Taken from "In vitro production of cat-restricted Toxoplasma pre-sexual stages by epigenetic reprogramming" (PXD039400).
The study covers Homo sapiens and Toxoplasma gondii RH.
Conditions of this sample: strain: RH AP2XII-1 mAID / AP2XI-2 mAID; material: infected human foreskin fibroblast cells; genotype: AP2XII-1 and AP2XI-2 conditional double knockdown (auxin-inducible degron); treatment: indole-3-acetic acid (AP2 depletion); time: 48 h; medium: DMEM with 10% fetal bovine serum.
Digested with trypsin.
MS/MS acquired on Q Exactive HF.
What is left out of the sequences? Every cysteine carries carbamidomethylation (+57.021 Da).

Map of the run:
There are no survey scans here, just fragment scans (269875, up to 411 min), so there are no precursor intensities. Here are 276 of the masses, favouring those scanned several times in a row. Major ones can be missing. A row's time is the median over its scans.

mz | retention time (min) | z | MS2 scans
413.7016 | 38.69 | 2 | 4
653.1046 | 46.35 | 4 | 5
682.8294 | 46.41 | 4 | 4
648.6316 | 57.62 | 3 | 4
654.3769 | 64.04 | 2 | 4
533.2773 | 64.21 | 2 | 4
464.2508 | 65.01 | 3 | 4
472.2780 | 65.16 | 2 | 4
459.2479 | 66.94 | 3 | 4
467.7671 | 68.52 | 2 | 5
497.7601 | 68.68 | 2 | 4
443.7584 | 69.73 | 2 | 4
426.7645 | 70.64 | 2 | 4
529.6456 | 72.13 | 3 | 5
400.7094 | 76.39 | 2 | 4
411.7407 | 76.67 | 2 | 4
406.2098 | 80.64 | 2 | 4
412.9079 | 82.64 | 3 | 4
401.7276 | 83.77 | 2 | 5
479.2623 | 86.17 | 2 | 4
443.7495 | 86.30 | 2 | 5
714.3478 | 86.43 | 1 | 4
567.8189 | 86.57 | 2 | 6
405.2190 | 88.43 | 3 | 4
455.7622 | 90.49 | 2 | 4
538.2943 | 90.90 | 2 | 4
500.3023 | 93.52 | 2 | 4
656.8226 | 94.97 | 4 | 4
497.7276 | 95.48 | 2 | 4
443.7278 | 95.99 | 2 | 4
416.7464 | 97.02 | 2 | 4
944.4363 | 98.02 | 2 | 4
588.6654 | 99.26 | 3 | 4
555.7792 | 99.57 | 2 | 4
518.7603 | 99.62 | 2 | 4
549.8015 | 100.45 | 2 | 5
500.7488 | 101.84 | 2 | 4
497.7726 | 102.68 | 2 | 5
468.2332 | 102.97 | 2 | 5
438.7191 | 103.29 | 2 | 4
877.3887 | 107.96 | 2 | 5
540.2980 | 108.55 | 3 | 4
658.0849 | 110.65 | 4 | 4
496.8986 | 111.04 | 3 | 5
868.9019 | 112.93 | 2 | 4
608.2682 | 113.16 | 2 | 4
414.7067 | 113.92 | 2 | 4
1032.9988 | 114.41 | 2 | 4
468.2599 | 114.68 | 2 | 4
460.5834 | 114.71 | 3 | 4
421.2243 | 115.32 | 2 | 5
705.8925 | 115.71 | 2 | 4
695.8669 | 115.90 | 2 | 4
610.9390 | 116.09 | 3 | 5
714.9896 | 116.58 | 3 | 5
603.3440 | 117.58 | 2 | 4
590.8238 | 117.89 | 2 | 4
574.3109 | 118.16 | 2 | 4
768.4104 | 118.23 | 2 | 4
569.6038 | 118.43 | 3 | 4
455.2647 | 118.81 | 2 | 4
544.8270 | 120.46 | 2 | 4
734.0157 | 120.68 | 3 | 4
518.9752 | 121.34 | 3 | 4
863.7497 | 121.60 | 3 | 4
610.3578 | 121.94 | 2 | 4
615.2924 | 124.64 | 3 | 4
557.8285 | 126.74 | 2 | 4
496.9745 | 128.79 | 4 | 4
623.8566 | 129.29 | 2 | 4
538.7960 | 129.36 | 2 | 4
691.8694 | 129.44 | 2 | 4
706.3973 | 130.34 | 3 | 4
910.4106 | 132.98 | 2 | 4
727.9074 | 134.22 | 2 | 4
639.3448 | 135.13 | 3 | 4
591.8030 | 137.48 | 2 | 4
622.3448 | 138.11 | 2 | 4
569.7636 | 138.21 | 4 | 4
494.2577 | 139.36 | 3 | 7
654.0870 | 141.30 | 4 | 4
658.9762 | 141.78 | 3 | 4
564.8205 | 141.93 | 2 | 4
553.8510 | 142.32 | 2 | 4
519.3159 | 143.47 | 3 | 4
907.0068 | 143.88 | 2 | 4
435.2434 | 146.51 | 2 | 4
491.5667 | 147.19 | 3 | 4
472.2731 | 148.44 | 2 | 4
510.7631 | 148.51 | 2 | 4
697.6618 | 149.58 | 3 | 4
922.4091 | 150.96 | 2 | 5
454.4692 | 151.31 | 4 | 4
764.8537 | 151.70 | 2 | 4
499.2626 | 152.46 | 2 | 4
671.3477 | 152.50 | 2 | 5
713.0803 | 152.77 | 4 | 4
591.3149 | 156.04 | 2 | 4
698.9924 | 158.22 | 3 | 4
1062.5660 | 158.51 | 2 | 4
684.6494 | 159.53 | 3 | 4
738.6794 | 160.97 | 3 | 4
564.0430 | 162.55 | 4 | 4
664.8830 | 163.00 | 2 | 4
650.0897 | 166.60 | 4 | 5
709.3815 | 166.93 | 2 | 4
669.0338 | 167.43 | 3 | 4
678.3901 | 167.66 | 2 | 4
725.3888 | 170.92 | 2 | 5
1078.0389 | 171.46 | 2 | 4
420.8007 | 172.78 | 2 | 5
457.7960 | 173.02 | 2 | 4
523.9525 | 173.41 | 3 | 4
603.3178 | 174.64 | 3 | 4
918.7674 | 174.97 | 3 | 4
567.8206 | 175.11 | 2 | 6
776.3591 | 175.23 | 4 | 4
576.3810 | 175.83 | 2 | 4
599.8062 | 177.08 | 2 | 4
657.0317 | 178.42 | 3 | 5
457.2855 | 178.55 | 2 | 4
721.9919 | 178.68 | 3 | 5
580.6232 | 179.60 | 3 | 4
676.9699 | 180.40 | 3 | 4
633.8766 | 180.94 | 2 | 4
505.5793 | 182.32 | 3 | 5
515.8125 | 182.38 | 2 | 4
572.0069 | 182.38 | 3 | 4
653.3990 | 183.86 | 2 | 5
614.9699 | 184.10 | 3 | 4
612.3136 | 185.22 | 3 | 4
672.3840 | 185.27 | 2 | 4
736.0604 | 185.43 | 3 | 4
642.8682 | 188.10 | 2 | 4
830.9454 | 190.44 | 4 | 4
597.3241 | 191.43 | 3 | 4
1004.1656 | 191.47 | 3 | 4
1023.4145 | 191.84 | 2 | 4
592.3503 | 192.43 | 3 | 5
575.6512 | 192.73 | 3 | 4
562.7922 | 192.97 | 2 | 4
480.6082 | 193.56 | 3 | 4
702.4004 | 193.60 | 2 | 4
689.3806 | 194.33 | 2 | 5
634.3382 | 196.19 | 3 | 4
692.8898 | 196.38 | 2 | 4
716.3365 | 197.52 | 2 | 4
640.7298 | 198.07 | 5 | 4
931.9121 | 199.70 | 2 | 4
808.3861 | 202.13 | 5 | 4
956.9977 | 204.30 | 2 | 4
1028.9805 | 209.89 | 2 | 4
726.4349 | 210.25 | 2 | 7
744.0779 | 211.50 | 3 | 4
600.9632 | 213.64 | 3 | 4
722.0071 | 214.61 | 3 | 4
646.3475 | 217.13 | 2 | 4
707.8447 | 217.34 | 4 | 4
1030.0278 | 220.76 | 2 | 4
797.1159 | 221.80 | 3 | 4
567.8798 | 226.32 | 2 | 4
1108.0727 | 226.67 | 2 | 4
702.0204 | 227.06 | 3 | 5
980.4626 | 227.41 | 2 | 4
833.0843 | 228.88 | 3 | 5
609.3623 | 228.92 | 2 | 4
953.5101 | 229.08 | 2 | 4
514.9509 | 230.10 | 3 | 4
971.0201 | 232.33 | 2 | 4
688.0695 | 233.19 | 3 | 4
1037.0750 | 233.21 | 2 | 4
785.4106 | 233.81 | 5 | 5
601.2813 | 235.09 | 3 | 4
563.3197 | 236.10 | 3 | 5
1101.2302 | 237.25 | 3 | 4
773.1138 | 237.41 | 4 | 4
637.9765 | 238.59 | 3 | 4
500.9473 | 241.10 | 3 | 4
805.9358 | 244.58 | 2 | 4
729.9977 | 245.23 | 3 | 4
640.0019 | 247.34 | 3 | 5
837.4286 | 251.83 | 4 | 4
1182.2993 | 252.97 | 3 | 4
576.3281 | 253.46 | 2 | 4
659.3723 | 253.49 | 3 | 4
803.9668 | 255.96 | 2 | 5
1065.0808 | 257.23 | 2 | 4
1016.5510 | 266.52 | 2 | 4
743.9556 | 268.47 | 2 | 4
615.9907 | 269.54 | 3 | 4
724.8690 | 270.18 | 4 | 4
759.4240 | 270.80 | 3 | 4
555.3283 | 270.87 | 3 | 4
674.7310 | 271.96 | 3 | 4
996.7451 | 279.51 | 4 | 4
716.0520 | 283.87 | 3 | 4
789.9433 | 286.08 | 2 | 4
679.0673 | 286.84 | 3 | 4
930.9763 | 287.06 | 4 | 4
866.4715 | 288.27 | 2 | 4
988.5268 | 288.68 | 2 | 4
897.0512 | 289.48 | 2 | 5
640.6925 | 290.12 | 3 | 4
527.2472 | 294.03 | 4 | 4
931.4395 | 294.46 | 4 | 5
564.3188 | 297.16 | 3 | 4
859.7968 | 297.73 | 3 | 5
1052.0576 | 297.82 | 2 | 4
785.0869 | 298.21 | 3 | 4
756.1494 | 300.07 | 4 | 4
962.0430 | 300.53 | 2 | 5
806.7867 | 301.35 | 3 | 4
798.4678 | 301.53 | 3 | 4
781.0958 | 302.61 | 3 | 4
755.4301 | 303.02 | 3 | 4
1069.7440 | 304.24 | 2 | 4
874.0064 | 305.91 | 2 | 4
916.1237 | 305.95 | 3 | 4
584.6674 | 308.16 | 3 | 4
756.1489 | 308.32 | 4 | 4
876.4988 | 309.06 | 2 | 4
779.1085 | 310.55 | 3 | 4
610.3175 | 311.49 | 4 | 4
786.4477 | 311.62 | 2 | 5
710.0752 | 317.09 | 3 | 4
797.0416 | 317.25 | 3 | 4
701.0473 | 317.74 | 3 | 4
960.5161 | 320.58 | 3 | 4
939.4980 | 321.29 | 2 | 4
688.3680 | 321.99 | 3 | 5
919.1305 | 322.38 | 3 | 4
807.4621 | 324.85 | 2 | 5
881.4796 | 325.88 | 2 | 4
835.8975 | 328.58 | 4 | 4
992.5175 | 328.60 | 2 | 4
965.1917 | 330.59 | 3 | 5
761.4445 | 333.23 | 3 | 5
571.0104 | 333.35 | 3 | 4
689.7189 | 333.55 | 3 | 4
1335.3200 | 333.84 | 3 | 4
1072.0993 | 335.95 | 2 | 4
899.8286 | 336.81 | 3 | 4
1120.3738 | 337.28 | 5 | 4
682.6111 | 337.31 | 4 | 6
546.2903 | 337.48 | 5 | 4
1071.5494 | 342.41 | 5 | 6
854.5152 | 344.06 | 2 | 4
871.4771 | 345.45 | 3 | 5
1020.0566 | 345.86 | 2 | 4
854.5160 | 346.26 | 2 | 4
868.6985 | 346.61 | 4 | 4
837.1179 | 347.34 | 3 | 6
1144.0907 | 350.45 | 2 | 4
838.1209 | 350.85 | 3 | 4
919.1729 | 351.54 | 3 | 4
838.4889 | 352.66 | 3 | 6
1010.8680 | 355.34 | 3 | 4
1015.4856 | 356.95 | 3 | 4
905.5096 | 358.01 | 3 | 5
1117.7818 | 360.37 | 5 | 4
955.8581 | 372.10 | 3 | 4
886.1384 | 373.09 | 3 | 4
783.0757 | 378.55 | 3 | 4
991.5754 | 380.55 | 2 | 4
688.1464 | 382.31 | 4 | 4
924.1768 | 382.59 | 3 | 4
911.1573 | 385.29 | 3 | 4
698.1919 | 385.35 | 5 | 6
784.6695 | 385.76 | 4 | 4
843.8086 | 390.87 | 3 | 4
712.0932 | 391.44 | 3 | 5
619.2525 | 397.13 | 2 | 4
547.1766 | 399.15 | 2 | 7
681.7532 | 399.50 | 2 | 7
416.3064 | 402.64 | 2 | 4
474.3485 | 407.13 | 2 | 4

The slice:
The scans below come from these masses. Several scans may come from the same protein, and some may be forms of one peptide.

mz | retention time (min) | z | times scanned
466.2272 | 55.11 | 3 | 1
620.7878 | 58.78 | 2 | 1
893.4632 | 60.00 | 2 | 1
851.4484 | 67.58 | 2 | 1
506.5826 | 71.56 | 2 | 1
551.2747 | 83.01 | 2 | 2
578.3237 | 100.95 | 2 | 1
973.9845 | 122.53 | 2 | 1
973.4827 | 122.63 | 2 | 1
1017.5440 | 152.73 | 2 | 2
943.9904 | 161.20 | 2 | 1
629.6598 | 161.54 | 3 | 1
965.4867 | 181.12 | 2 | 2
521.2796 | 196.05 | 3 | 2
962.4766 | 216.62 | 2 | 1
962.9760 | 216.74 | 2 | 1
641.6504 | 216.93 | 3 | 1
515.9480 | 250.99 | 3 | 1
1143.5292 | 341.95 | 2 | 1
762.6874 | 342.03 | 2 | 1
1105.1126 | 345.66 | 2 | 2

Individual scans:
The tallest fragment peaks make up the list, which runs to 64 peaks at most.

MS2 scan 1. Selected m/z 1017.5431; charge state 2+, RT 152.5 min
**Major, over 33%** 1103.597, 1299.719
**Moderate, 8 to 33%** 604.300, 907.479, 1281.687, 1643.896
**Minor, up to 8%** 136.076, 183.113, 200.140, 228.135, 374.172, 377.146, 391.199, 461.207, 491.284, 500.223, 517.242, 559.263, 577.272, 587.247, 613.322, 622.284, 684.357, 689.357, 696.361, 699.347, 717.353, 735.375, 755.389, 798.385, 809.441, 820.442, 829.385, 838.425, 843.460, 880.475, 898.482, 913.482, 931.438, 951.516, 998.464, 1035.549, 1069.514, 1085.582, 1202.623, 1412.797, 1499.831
Annotated peaks: y5 at 491.284, y8 +SEL at 820.442, y9 +S at 907.479, y11 +PV at 1103.597, y13 +PV at 1299.719, y14 +L at 1412.797, y15 +S at 1499.831, y17 +SG at 1643.896, b2 +QV at 228.135, b3 +Y at 391.199, b6 +SGS at 622.284, b7 +L at 735.375, y11-18 at 1085.582, b3-17 at 374.172, b4-17 at 461.207, b5-18 at 517.242, b7-18 at 717.353, b9-18 at 913.482, a2 at 200.140, internal PVSSEL at 613.322, Imm-Y at 136.076
Assignment: QVYSGSLPVPVSSELAATTK [0.90]
Protein: valine--tRNA ligase (BN1205_056570, A0A0F7UQB9, Toxoplasma gondii)

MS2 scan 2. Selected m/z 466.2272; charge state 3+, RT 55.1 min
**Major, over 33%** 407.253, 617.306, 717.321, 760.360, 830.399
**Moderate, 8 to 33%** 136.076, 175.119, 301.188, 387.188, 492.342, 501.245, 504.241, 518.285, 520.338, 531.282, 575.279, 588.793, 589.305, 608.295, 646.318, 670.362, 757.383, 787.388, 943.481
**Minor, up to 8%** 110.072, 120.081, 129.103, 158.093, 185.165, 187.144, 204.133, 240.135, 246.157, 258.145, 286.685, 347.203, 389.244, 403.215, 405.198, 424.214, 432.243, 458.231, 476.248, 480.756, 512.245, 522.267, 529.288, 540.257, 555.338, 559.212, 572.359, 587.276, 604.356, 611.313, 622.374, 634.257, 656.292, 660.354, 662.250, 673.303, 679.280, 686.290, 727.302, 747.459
Annotated peaks: y1 +R at 175.119, y4 +QLR at 572.359, y4(2+) at 286.685, y6(2+) +CD at 424.214, y7(2+) +I at 480.756, y8(2+) +T at 531.282, y9(2+) +D at 588.793, y10(2+) +G at 617.306, y1-17 at 158.093, y4-17 at 555.338, y5-17 at 670.362, y6-17 at 830.399, y7-17 at 943.481, y10-18(2+) at 608.295, internal GDTI at 387.188, Imm-Y at 136.076
Assignment: YGDTICDQLRR [0.99]
Protein: valine--tRNA ligase (BN1205_056570, A0A0F7UQB9, Toxoplasma gondii)

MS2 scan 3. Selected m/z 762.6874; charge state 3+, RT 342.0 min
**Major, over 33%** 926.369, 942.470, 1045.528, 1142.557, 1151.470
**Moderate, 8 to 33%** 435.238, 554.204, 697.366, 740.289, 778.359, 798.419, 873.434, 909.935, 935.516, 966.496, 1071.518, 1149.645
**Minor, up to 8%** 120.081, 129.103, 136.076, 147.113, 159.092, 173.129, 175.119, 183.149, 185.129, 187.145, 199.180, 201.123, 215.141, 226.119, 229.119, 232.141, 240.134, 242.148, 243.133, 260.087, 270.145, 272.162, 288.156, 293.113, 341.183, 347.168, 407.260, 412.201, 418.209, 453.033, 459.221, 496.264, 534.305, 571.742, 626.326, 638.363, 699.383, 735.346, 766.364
Annotated peaks: y1 +K at 147.113, y4 +CSC at 554.204, y5 +W at 740.289, y6 +W at 926.369, y8 +PQ at 1151.470, y16(2+) at 1071.518, b3 +SGD at 260.087, b7 at 778.359, y1-18 at 129.103, internal PQW at 412.201, Imm-Y at 136.076, Imm-W at 159.092
Assignment: SGDIIEYMLIPQWWCSCK [0.90]
Protein: valine--tRNA ligase (BN1205_056570, A0A0F7UQB9, Toxoplasma gondii)

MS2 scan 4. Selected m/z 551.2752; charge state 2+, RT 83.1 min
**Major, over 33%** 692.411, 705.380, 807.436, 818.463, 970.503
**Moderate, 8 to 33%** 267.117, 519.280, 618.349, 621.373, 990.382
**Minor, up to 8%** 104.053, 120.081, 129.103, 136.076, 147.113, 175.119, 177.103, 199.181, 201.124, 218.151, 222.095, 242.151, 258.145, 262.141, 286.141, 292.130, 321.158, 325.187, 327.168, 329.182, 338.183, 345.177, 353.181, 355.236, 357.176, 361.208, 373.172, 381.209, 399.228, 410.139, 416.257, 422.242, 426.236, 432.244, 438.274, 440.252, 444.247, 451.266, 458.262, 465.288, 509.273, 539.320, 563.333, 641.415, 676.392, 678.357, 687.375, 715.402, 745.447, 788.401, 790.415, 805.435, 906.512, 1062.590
Annotated peaks: y1 +R at 175.119, y2 +Y at 338.183, y3 +I at 451.266, y5 +GL at 621.373, y6 +A at 692.411, y7 +D at 807.436, y8 +Y at 970.503, b3 +MYD at 410.139, y2-17 at 321.158, y7-17 at 790.415, a2 at 267.117, internal AGL at 242.151, internal AGLI at 355.236, internal DAGL at 357.176, Imm-M at 104.053, Imm-Y at 136.076
Assignment: MYDAGLIYR [0.99]
Protein: valine--tRNA ligase (BN1205_056570, A0A0F7UQB9, Toxoplasma gondii)

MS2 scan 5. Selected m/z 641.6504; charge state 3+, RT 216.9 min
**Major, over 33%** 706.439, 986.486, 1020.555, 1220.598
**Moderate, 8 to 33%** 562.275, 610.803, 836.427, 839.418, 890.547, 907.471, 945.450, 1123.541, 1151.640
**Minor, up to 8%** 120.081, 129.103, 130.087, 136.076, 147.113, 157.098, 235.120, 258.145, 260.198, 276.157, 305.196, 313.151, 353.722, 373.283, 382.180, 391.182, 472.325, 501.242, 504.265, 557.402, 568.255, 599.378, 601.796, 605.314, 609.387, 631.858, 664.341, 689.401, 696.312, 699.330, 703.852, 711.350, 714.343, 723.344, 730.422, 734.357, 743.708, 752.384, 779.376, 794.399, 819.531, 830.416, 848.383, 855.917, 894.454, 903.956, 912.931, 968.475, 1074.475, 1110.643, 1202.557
Annotated peaks: y1 +K at 147.113, y2 +E at 276.157, y3 +D at 391.182, y4 +L at 504.265, y5 +T at 605.314, y6 +F at 752.384, y7 +S at 839.418, y8 +F at 986.486, y9 +H at 1123.541, y9(2+) at 562.275, y10 +P at 1220.598, y10(2+) at 610.803, b2 +VG at 157.098, y1-17 at 130.087, y2-18 at 258.145, y8-18 at 968.475, y10-18(2+) at 601.796, b4-18 at 313.151, a2 at 129.103, internal PH at 235.120, internal FSF at 382.180, Imm-F at 120.081
Assignment: VGSSVSWPHFSFTLDEK [0.99]
Protein: valine--tRNA ligase (BN1205_056570, A0A0F7UQB9, Toxoplasma gondii)
Probably co-isolated: KGGFFGELALLK (2+, m/z 640.38): y2 at 260.198, y3 at 373.283, y5 at 557.402, b7 at 723.344, b8 at 836.427, b9 at 907.471, b10 at 1020.555

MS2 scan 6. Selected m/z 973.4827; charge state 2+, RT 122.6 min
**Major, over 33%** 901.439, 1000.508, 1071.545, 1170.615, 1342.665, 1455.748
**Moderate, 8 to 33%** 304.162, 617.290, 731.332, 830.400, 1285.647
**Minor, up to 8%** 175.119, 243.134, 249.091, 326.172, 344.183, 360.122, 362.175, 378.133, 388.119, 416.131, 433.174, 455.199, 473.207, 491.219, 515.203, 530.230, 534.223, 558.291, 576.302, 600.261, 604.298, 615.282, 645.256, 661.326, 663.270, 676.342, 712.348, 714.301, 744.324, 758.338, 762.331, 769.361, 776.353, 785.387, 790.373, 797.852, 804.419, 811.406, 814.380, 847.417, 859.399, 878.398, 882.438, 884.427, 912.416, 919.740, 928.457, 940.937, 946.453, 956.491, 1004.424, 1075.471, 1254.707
Annotated peaks: y1 +R at 175.119, y2 +E at 304.162, y5 +PTD at 617.290, y6 +N at 731.332, y7 +V at 830.400, y8 +A at 901.439, y9 +V at 1000.508, y10 +A at 1071.545, y11 +V at 1170.615, y12 +D at 1285.647, y13 +G at 1342.665, y14 +L at 1455.748, b2 +IE at 243.134, b3 +T at 344.183, b4 +M[+15.9949] at 491.219, b5 +L at 604.298, b6 +G at 661.326, b7 +D at 776.353, b9 +VA at 946.453, y5-17 at 600.261, y6-17 at 714.301, b3-18 at 326.172, b4-18 at 473.207, b7-64 at 712.348, b7-18 at 758.338, b9-18 at 928.457, internal TM[+15.9949] at 249.091, internal ETM[+15.9949]-18 at 360.122, internal TM[+15.9949]L at 362.175, internal ETM[+15.9949] at 378.133, internal M[+15.9949]LGD at 433.174
Assignment: IETM[+15.9949]LGDVAVAVNPTDER [0.99]
Protein: valine--tRNA ligase (BN1205_056570, A0A0F7UQB9, Toxoplasma gondii)

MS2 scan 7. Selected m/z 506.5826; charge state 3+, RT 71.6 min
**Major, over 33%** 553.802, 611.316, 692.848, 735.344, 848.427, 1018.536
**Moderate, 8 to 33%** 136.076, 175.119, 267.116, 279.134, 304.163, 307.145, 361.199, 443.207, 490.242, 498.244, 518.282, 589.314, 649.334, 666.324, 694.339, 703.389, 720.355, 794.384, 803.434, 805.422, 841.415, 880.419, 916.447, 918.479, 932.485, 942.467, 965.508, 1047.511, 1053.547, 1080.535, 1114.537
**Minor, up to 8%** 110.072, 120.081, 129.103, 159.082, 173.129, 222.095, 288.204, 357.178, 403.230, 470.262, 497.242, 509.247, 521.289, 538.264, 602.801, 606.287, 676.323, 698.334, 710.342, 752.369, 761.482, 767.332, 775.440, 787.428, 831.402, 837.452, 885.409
Annotated peaks: y1 +R at 175.119, y2 +E at 304.163, y5 +YRE at 752.369, y8(2+) +GLI at 518.282, y9(2+) +A at 553.802, y10(2+) +D at 611.316, y11(2+) +Y at 692.848, y5-17 at 735.344, y6-17 at 848.427, y8-17 at 1018.536, y10-17(2+) at 602.801, a2 at 267.116, internal DAGL at 357.178, Imm-Y at 136.076
Assignment: MYDAGLIYREER with an M+2 precursor [0.99]
Protein: valine--tRNA ligase (BN1205_056570, A0A0F7UQB9, Toxoplasma gondii)

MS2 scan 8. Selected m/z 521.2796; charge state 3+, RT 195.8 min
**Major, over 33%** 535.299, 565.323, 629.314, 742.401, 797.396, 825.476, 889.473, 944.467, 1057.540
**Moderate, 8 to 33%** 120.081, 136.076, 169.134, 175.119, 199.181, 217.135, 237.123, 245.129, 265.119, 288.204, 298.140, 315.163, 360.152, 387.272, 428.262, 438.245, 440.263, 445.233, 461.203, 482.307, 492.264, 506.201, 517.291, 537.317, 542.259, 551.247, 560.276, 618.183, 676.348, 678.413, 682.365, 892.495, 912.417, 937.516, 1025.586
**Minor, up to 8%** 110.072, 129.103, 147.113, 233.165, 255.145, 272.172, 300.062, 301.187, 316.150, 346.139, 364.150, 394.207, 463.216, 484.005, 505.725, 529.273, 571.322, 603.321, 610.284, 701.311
Annotated peaks: y1 +R at 175.119, y4 +AM[+15.9949]V at 492.264, y5 +H at 629.314, y5(2+) at 315.163, y6 +L at 742.401, y7 +F at 889.473, y7(2+) at 445.233, y11(2+) at 676.348, y4-64 at 428.262, y5-64 at 565.323, y7-64 at 825.476, y9-64 at 1025.586, internal DTV-18 at 298.140, internal DTV at 316.150, internal FDT-18 at 346.139, internal FDT at 364.150, internal PFDT at 461.203, internal FDTV at 463.216, internal PFDTV at 560.276, Imm-H at 110.072, Imm-F at 120.081
Assignment: LPFDTVFLHAM[+15.9949]VR [0.99]
Protein: valine--tRNA ligase (BN1205_056570, A0A0F7UQB9, Toxoplasma gondii)

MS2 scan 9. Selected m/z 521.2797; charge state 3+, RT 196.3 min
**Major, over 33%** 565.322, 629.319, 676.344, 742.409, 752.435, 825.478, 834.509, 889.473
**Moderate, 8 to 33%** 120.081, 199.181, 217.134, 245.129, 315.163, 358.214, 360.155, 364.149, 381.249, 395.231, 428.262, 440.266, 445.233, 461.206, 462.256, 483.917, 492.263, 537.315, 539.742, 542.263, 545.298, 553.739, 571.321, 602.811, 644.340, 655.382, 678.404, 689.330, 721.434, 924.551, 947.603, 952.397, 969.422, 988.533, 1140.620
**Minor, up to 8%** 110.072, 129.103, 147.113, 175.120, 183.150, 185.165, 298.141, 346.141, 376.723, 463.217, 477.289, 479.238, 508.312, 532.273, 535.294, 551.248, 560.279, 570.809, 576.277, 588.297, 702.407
Same precursor as scan 8 and at about the same time. The peaks in common include that scan's y1, y4, y5, y5(2+), y6, y7 and y11(2+).
Annotated peaks: y1 +R at 175.120, y4 +AM[+15.9949]V at 492.263, y5 +H at 629.319, y5(2+) at 315.163, y6 +L at 742.409, y7 +F at 889.473, y8 +V at 988.533, y9(2+) +T at 545.298, y10(2+) +D at 602.811, y11(2+) +F at 676.344, b3 +LPF at 358.214, y4-64 at 428.262, y5-64 at 565.322, y6-64 at 678.404, y7-64 at 825.478, y10-64 at 1140.620, y10-64(2+) at 570.809, a2 at 183.150, internal FDT-18 at 346.141, internal PFD at 360.155, internal FDT at 364.149, internal PFDT at 461.206, internal FDTV at 463.217, Imm-H at 110.072, Imm-F at 120.081
Assignment: LPFDTVFLHAM[+15.9949]VR [0.99]
Protein: valine--tRNA ligase (BN1205_056570, A0A0F7UQB9, Toxoplasma gondii)
Probably co-isolated: GPSSEAM[+15.9949]HVGHLIPFIFTK (4+, m/z 521.77): y1 at 147.113, y3 at 395.231, y4 at 508.312, y5 at 655.382, y6 at 752.435

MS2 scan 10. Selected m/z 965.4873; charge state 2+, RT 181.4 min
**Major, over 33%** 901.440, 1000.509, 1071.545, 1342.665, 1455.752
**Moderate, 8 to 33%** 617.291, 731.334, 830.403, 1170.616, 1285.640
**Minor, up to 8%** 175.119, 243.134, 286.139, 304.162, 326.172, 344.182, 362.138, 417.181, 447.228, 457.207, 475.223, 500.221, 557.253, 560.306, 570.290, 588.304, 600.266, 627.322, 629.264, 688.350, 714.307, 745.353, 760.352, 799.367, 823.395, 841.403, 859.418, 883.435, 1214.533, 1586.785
Relative to scan 6, this peptide measures about 15.99 Da lighter. Shared peaks include scan 6's y7, y8, y9, y10, y11, y12, y13 and y14. Moved by the same mass: scan 6's b4 to 475.223, b5 to 588.304, b7 to 760.352.
Annotated peaks: y1 +R at 175.119, y2 +E at 304.162, y5 +PTD at 617.291, y6 +N at 731.334, y7 +V at 830.403, y8 +A at 901.440, y9 +V at 1000.509, y10 +A at 1071.545, y11 +V at 1170.616, y12 +D at 1285.640, y13 +G at 1342.665, y14 +L at 1455.752, y15 +M at 1586.785, b2 +IE at 243.134, b3 +T at 344.182, b4 +M at 475.223, b5 +L at 588.304, b7 +GD at 760.352, b8 +V at 859.418, y5-17 at 600.266, y6-17 at 714.307, y8-18 at 883.435, b3-18 at 326.172, b4-18 at 457.207, b6-18 at 627.322, a4 at 447.228, internal LGD at 286.139, internal ETM at 362.138, internal MLGD at 417.181
Assignment: IETMLGDVAVAVNPTDER [0.99]
Protein: valine--tRNA ligase (BN1205_056570, A0A0F7UQB9, Toxoplasma gondii)

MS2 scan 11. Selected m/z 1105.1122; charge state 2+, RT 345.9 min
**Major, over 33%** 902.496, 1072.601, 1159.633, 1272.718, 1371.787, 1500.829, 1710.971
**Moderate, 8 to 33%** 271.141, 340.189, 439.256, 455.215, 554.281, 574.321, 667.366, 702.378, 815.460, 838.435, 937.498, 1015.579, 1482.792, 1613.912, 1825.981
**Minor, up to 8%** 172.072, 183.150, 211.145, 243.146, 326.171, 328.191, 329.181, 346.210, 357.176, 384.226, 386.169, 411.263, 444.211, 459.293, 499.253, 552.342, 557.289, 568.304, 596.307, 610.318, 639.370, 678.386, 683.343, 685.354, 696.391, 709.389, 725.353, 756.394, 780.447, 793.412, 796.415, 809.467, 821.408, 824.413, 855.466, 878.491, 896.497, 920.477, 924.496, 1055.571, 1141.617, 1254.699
Annotated peaks: y3 +QAK at 346.210, y4 +L at 459.293, y5 +D at 574.321, y6 +Q at 702.378, y7 +L at 815.460, y8 +S at 902.496, y9 +I at 1015.579, y10 +G at 1072.601, y11 +S at 1159.633, y12 +I at 1272.718, y13 +V at 1371.787, y14 +E at 1500.829, y15 +L at 1613.912, y16 +P at 1710.971, y17 +D at 1825.981, b2 +GN at 172.072, b3 +V at 271.141, b4 +I at 384.226, b5 +D at 499.253, b6 +P at 596.307, b7 +L at 709.389, b8 +E at 838.435, b9 +V at 937.498, y3-17 at 329.181, y5-17 at 557.289, y6-17 at 685.354, y10-17 at 1055.571, y11-18 at 1141.617, y12-18 at 1254.699, b8-17 at 821.408, b9-17 at 920.477, a3 at 243.146, internal PL-28 at 183.150, internal PL at 211.145, internal IDP at 326.171, internal PLE at 340.189, internal LQD at 357.176, internal IDPL at 439.256, internal SLQD at 444.211, internal DPLE at 455.215, internal PLEVI at 552.342, internal PLEVIS at 639.370
Assignment: GNVIDPLEVISGISLQDLQAK [0.99]
Protein: valine--tRNA ligase (BN1205_056570, A0A0F7UQB9, Toxoplasma gondii)

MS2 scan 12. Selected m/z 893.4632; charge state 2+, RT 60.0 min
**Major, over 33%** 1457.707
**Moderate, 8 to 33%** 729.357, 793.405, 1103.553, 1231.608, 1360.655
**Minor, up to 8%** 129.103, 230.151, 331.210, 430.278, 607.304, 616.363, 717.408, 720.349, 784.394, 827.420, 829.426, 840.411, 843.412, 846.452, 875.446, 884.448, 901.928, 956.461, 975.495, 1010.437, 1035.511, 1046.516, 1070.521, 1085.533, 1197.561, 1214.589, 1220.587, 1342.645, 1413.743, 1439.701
Annotated peaks: y3 +VGR at 331.210, y4 +V at 430.278, y5 +W at 616.363, y6 +T at 717.408, y7 +E at 846.452, y8 +E at 975.495, y9 +Q at 1103.553, y10 +Q at 1231.608, y11 +E at 1360.655, y12 +P at 1457.707, y12(2+) at 729.357, y13(2+) +K at 793.405, y7-17 at 829.426, y9-18 at 1085.533, y10-17 at 1214.589, y10-18(2+) at 607.304, y11-18 at 1342.645, y12-18 at 1439.701, y12-18(2+) at 720.349, y13-18(2+) at 784.394, internal TK at 230.151
Assignment: VTKPEQQEETWVVGR [0.99]
Protein: valine--tRNA ligase (BN1205_056570, A0A0F7UQB9, Toxoplasma gondii)

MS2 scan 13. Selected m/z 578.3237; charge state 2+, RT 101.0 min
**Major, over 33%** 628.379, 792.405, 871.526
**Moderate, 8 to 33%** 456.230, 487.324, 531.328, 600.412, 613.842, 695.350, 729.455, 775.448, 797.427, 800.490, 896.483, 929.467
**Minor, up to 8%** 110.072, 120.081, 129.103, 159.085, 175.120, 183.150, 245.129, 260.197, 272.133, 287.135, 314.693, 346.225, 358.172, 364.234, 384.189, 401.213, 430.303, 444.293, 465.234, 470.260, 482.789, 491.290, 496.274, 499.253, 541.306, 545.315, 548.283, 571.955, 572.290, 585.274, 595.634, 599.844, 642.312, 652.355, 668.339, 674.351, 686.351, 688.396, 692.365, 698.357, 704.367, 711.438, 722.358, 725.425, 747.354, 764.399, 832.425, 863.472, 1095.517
Annotated peaks: y1 +R at 175.120, y3 +PE at 401.213, y4 +F at 548.283, y5 +F at 695.350, y6 +P at 792.405, y7 +H at 929.467, y7(2+) at 465.234, b3 +LIH at 364.234, y2-17 at 287.135, y3-17 at 384.189, y7-18(2+) at 456.230, b3-18 at 346.225, Imm-H at 110.072, Imm-F at 120.081
Assignment: LIHPFFPER [0.99]
Protein: valine--tRNA ligase (BN1205_056570, A0A0F7UQB9, Toxoplasma gondii)

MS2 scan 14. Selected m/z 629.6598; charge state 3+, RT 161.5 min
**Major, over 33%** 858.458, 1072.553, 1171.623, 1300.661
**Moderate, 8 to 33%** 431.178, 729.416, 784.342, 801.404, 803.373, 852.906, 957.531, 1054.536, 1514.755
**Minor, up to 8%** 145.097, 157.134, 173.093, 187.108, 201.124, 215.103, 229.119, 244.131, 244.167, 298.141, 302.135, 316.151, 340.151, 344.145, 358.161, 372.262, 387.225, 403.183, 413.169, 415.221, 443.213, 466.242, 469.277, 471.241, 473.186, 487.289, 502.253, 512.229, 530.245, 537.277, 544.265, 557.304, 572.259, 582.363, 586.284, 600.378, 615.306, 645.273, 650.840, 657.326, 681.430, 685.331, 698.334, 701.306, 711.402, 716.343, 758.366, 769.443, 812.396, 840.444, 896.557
Annotated peaks: y2 +PK at 244.167, y3 +K at 372.262, y4 +D at 487.289, y5 +I at 600.378, y6 +E at 729.416, y7 +E at 858.458, y8 +V at 957.531, y9 +D at 1072.553, y10 +V at 1171.623, y11 +E at 1300.661, y11(2+) at 650.840, y13 +DV at 1514.755, y14(2+) +S at 801.404, b2 +TA at 173.093, b7 at 716.343, y4-18 at 469.277, y5-18 at 582.363, y6-18 at 711.402, y7-18 at 840.444, y9-18 at 1054.536, b7-18 at 698.334, a2 at 145.097, internal DV-28 at 187.108, internal IS at 201.124, internal DV at 215.103, internal VE at 229.119, internal DK at 244.131, internal ISD-18 at 298.141, internal SDV at 302.135, internal ISD at 316.151, internal VEE-18 at 340.151, internal DVE at 344.145, internal VEE at 358.161, internal ISDV at 415.221, internal SDVE at 431.178, internal DVEV at 443.213, internal DVEE at 473.186
Assignment: TAISDVEVDVEEIDKPK [0.99]
Protein: valine--tRNA ligase (BN1205_056570, A0A0F7UQB9, Toxoplasma gondii)

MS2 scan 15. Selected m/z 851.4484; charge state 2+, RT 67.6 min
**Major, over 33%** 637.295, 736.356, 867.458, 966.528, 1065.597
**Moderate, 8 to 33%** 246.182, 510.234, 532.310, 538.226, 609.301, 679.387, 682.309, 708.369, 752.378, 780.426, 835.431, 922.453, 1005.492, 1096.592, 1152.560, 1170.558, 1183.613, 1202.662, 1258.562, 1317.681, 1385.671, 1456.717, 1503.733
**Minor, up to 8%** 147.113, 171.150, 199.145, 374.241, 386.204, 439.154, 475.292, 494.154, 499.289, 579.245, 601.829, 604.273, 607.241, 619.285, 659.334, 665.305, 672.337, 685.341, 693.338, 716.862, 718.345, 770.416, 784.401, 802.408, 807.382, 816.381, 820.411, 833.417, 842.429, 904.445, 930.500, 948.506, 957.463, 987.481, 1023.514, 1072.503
Annotated peaks: y1 +K at 147.113, y2 +V at 246.182, y4 +GA at 374.241, y5 +T at 475.292, y6 +G at 532.310, y8 +TF at 780.426, y9 +S at 867.458, y10 +V at 966.528, y11 +V at 1065.597, y12 +H at 1202.662, y12(2+) at 601.829, y13 +D at 1317.681, y14(2+) +D at 716.862, y15(2+) +A at 752.378, b2 +VV at 199.145, b6 at 637.295, b8 +VV at 835.431, b10 +ST at 1023.514, b14 at 1385.671, b14(2+) at 693.338, b15 +A at 1456.717, b6-18 at 619.285, a2 at 171.150, a6 at 609.301
Assignment: VVADDHVVSTFGTGAVK [0.99]
Protein: valine--tRNA ligase (BN1205_056570, A0A0F7UQB9, Toxoplasma gondii)

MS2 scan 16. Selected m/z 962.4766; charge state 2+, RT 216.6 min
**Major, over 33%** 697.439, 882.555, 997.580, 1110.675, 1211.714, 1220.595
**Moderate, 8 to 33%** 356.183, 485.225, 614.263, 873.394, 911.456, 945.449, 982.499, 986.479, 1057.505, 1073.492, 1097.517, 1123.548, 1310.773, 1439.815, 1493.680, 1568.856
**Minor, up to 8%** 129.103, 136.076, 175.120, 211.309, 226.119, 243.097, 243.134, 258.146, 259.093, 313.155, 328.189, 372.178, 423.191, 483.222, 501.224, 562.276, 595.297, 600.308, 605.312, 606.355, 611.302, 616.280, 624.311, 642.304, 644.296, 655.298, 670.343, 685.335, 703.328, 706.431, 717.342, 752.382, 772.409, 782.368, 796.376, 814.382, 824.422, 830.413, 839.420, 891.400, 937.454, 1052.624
Annotated peaks: y5 at 605.312, y6 +F at 752.382, y7 +S at 839.420, y8 +F at 986.479, y9 +H at 1123.548, y9(2+) at 562.276, y10 +P at 1220.595, y12 +SW at 1493.680, b7 at 703.328, b9 +PH at 937.454, y2-18 at 258.146, y8-17(2+) at 485.225, b3-18 at 226.119, b4-18 at 313.155, b7-18 at 685.335, b8-18 at 782.368, a2 at 129.103, internal FSFT at 483.222
Assignment: VGSSVSWPHFSFTLDEK with an M+1 precursor [0.90]
Protein: valine--tRNA ligase (BN1205_056570, A0A0F7UQB9, Toxoplasma gondii)

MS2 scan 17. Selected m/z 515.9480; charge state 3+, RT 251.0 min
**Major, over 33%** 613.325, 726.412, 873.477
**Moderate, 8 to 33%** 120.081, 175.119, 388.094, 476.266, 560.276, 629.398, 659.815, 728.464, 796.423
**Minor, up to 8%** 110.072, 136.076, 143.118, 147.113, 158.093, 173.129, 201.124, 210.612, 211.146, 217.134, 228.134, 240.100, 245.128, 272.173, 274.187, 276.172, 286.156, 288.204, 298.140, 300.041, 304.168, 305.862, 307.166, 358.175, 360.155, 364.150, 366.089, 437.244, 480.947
Relative to scan 8, the neutral mass is about 15.99 Da lighter. Recurring here: that scan's y1. Moved by the same mass, divided by the ion's charge: scan 8's y4 to 476.266, y5 to 613.325, y5(2+) to 307.166, y6 to 726.412, y7 to 873.477.
Annotated peaks: y1 +R at 175.119, y2 +V at 274.187, y4 +AM at 476.266, y5 +H at 613.325, y5(2+) at 307.166, y6 +L at 726.412, y7 +F at 873.477, y7(2+) at 437.244, b2 +LP at 211.146, y1-17 at 158.093, internal TV-28 at 173.129, internal TV at 201.124, internal PF-28 at 217.134, internal PF at 245.128, internal PFD at 360.155, internal FDT at 364.150, internal PFDTV at 560.276, Imm-H at 110.072, Imm-F at 120.081
Assignment: LPFDTVFLHAMVR [0.99]
Protein: valine--tRNA ligase (BN1205_056570, A0A0F7UQB9, Toxoplasma gondii)

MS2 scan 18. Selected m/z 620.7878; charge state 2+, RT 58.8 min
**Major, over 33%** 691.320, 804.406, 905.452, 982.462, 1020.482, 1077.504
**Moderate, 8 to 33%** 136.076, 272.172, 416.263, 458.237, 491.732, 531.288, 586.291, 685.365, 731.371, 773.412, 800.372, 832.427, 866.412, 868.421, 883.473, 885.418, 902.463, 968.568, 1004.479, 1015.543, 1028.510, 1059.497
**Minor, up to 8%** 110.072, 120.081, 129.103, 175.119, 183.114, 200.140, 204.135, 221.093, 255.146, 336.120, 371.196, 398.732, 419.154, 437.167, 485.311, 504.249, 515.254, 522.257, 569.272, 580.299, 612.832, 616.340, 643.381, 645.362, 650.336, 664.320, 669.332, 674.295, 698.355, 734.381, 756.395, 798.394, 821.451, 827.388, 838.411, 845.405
Annotated peaks: y1 +R at 175.119, y3 +QL at 416.263, y4 +D at 531.288, y5 +C at 691.320, y6 +I at 804.406, y7 +T at 905.452, y8 +D at 1020.482, y9 +G at 1077.504, b2 +YG at 221.093, b3 +D at 336.120, b4 +T at 437.167, y5-17 at 674.295, y9-18 at 1059.497, b4-18 at 419.154, Imm-Y at 136.076
Assignment: YGDTICDQLR [0.99]
Protein: valine--tRNA ligase (BN1205_056570, A0A0F7UQB9, Toxoplasma gondii)

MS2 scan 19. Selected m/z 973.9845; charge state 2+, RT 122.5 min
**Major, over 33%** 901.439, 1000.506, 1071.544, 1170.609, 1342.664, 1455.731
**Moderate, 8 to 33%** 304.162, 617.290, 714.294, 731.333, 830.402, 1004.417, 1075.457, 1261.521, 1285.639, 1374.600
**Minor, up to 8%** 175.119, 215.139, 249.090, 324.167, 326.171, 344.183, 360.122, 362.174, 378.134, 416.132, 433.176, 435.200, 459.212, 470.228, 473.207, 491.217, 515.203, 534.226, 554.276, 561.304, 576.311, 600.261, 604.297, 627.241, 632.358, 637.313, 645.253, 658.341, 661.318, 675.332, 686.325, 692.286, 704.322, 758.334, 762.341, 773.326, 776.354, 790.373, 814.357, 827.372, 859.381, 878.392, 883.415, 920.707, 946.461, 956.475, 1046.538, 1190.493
Annotated peaks: y1 +R at 175.119, y2 +E at 304.162, y5 +PTD at 617.290, y6 +N at 731.333, y7 +V at 830.402, y8 +A at 901.439, y9 +V at 1000.506, y10 +A at 1071.544, y11 +V at 1170.609, y12 +D at 1285.639, y13 +G at 1342.664, b3 +IET at 344.183, b4 +M[+15.9949] at 491.217, b5 +L at 604.297, b6 +G at 661.318, b7 +D at 776.354, b9 +VA at 946.461, y5-17 at 600.261, b3-18 at 326.171, b4-18 at 473.207, b7-18 at 758.334, a2 at 215.139, a5 at 576.311, internal TM[+15.9949] at 249.090, internal ETM[+15.9949]-18 at 360.122, internal TM[+15.9949]L at 362.174, internal ETM[+15.9949] at 378.134, internal M[+15.9949]LGD at 433.176
Assignment: IETM[+15.9949]LGDVAVAVNPTDER with an M+1 precursor [0.99]
Protein: valine--tRNA ligase (BN1205_056570, A0A0F7UQB9, Toxoplasma gondii)

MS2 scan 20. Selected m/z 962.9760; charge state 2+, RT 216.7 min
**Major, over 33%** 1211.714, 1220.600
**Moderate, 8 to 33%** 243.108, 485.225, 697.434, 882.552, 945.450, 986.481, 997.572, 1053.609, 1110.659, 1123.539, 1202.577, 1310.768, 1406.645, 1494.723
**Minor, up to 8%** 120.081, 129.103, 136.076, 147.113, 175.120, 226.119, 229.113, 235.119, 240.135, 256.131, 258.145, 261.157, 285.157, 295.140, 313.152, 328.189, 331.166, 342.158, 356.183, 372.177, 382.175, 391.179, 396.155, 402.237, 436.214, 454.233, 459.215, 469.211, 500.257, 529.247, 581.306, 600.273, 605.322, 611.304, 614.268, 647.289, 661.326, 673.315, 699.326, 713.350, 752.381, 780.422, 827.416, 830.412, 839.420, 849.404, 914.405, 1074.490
Annotated peaks: y1 +K at 147.113, y3 +DE at 391.179, y5 +TL at 605.322, y6 +F at 752.381, y7 +S at 839.420, y8 +F at 986.481, y9 +H at 1123.539, y10 +P at 1220.600, b4 at 331.166, y2-18 at 258.145, y8-17(2+) at 485.225, y10-18 at 1202.577, b3-18 at 226.119, b4-18 at 313.152, a2 at 129.103, internal FSF at 382.175, Imm-F at 120.081
Assignment: VGSSVSWPHFSFTLDEK with an M+2 precursor [0.99]
Protein: valine--tRNA ligase (BN1205_056570, A0A0F7UQB9, Toxoplasma gondii)

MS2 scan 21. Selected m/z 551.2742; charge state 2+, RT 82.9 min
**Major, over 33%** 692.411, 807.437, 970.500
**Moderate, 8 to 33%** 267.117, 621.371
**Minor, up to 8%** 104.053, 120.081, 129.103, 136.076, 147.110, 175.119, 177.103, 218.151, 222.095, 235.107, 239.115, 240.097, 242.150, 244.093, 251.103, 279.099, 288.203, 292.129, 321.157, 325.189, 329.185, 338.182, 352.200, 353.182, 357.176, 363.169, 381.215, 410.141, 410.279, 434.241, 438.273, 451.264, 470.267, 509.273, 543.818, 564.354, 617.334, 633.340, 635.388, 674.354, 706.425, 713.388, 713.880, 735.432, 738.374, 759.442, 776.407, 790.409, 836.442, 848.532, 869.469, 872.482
Same precursor as scan 4 and at about the same time. Recurring here: scan 4's b3, y1, y2, y3, y5, y6, y7 and y8.
Annotated peaks: y1 +R at 175.119, y2 +Y at 338.182, y3 +I at 451.264, y4 +L at 564.354, y5 +G at 621.371, y6 +A at 692.411, y7 +D at 807.437, y8 +Y at 970.500, b3 +MYD at 410.141, y2-17 at 321.157, y3-17 at 434.241, y7-17 at 790.409, a2 at 267.117, internal AGL at 242.150, internal DAG at 244.093, internal YD-28 at 251.103, internal YD at 279.099, internal DAGL at 357.176, Imm-M at 104.053, Imm-Y at 136.076
Assignment: MYDAGLIYR [0.99]
Protein: valine--tRNA ligase (BN1205_056570, A0A0F7UQB9, Toxoplasma gondii)

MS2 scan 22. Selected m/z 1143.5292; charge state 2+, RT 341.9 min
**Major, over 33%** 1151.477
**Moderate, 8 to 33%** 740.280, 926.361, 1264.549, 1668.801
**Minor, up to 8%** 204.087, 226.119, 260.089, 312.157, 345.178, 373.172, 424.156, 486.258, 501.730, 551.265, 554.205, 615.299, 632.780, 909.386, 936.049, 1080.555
The same neutral mass as scan 3, at another charge and at about the same time. Shared peaks include that scan's b3, y4, y5, y6 and y8.
Annotated peaks: y4 at 554.205, y5 +W at 740.280, y6 +W at 926.361, y8 +PQ at 1151.477, y9 +I at 1264.549, y9(2+) at 632.780, b3 +SGD at 260.089, b4 +I at 373.172, b5 +I at 486.258, b6 +E at 615.299, b8 +YM at 909.386, a4 at 345.178, internal PQ at 226.119
Assignment: SGDIIEYMLIPQWWCSCK [0.99]
Protein: valine--tRNA ligase (BN1205_056570, A0A0F7UQB9, Toxoplasma gondii)

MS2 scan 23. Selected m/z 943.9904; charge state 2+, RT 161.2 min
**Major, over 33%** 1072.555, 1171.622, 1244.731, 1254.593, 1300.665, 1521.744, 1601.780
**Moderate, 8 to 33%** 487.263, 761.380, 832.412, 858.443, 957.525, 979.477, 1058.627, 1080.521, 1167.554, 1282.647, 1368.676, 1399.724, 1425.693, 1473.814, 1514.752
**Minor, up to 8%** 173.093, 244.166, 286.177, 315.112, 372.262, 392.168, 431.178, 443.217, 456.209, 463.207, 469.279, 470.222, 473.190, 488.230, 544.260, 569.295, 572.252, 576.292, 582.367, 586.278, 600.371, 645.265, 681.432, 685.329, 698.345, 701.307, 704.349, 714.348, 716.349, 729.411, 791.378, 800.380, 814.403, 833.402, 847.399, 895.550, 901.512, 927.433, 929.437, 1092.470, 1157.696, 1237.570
Same neutral mass as scan 14, in a different charge state and at about the same time. The peaks in common include that scan's y5, y6, y7, y8, y9, y10, y11 and y13.
Annotated peaks: y2 +PK at 244.166, y3 +K at 372.262, y5 +ID at 600.371, y6 +E at 729.411, y7 +E at 858.443, y8 +V at 957.525, y9 +D at 1072.555, y10 +V at 1171.622, y11 +E at 1300.665, y12 +V at 1399.724, y13 +D at 1514.752, y14 +S at 1601.780, b2 +TA at 173.093, b3 +I at 286.177, b5 +SD at 488.230, b7 +VE at 716.349, y4-18 at 469.279, y5-18 at 582.367, y11-18 at 1282.647, b5-18 at 470.222, b6-18 at 569.295, b7-18 at 698.345, internal SDVE at 431.178, internal DVEV at 443.217, internal DVEE at 473.190
Assignment: TAISDVEVDVEEIDKPK [0.99]
Protein: valine--tRNA ligase (BN1205_056570, A0A0F7UQB9, Toxoplasma gondii)
Probably co-isolated: AMCPGISSTFQQLAGCR (2+, m/z 942.43): y3 at 392.168, y4 at 463.207, y5 at 576.292, y6 at 704.349, y7 at 832.412, y8 at 979.477, y9 at 1080.521, y10 at 1167.554, y11 at 1254.593, y14 at 1521.744

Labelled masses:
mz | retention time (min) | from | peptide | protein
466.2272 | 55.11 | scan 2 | YGDTICDQLRR | valine--tRNA ligase (A0A0F7UQB9)
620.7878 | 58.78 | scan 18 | YGDTICDQLR | valine--tRNA ligase (A0A0F7UQB9)
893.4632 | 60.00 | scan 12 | VTKPEQQEETWVVGR | valine--tRNA ligase (A0A0F7UQB9)
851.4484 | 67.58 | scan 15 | VVADDHVVSTFGTGAVK | valine--tRNA ligase (A0A0F7UQB9)
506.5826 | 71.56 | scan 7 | MYDAGLIYREER with an M+2 precursor | valine--tRNA ligase (A0A0F7UQB9)
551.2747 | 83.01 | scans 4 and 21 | MYDAGLIYR | valine--tRNA ligase (A0A0F7UQB9)
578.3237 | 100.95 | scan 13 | LIHPFFPER | valine--tRNA ligase (A0A0F7UQB9)
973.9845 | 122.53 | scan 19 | IETM[+15.9949]LGDVAVAVNPTDER with an M+1 precursor | valine--tRNA ligase (A0A0F7UQB9)
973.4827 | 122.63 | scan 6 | IETM[+15.9949]LGDVAVAVNPTDER | valine--tRNA ligase (A0A0F7UQB9)
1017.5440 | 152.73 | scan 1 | QVYSGSLPVPVSSELAATTK | valine--tRNA ligase (A0A0F7UQB9)
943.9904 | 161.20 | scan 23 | TAISDVEVDVEEIDKPK | valine--tRNA ligase (A0A0F7UQB9)
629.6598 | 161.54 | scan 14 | TAISDVEVDVEEIDKPK | valine--tRNA ligase (A0A0F7UQB9)
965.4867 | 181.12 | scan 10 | IETMLGDVAVAVNPTDER | valine--tRNA ligase (A0A0F7UQB9)
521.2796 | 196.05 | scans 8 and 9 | LPFDTVFLHAM[+15.9949]VR | valine--tRNA ligase (A0A0F7UQB9)
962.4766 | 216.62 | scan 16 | VGSSVSWPHFSFTLDEK with an M+1 precursor | valine--tRNA ligase (A0A0F7UQB9)
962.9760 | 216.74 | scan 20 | VGSSVSWPHFSFTLDEK with an M+2 precursor | valine--tRNA ligase (A0A0F7UQB9)
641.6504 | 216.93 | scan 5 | VGSSVSWPHFSFTLDEK | valine--tRNA ligase (A0A0F7UQB9)
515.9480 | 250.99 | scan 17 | LPFDTVFLHAMVR | valine--tRNA ligase (A0A0F7UQB9)
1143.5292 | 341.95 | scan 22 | SGDIIEYMLIPQWWCSCK | valine--tRNA ligase (A0A0F7UQB9)
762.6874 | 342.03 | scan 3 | SGDIIEYMLIPQWWCSCK | valine--tRNA ligase (A0A0F7UQB9)
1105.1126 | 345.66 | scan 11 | GNVIDPLEVISGISLQDLQAK | valine--tRNA ligase (A0A0F7UQB9)

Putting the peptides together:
- Scans 1, 2, 3, 4, 5, 6, 7, 8, 9, 10, 11, 12, 13, 14, 15, 16, 17, 18, 19, 20, 21, 22 and 23: 14 peptides of valine--tRNA ligase (BN1205_056570, A0A0F7UQB9, Toxoplasma gondii). These scans cover residues 202-221, 312-339, 351-362, 372-388, 424-441, 450-458, 462-478, 555-572, 625-639, 726-738 and 750-770 of its 1209 residues.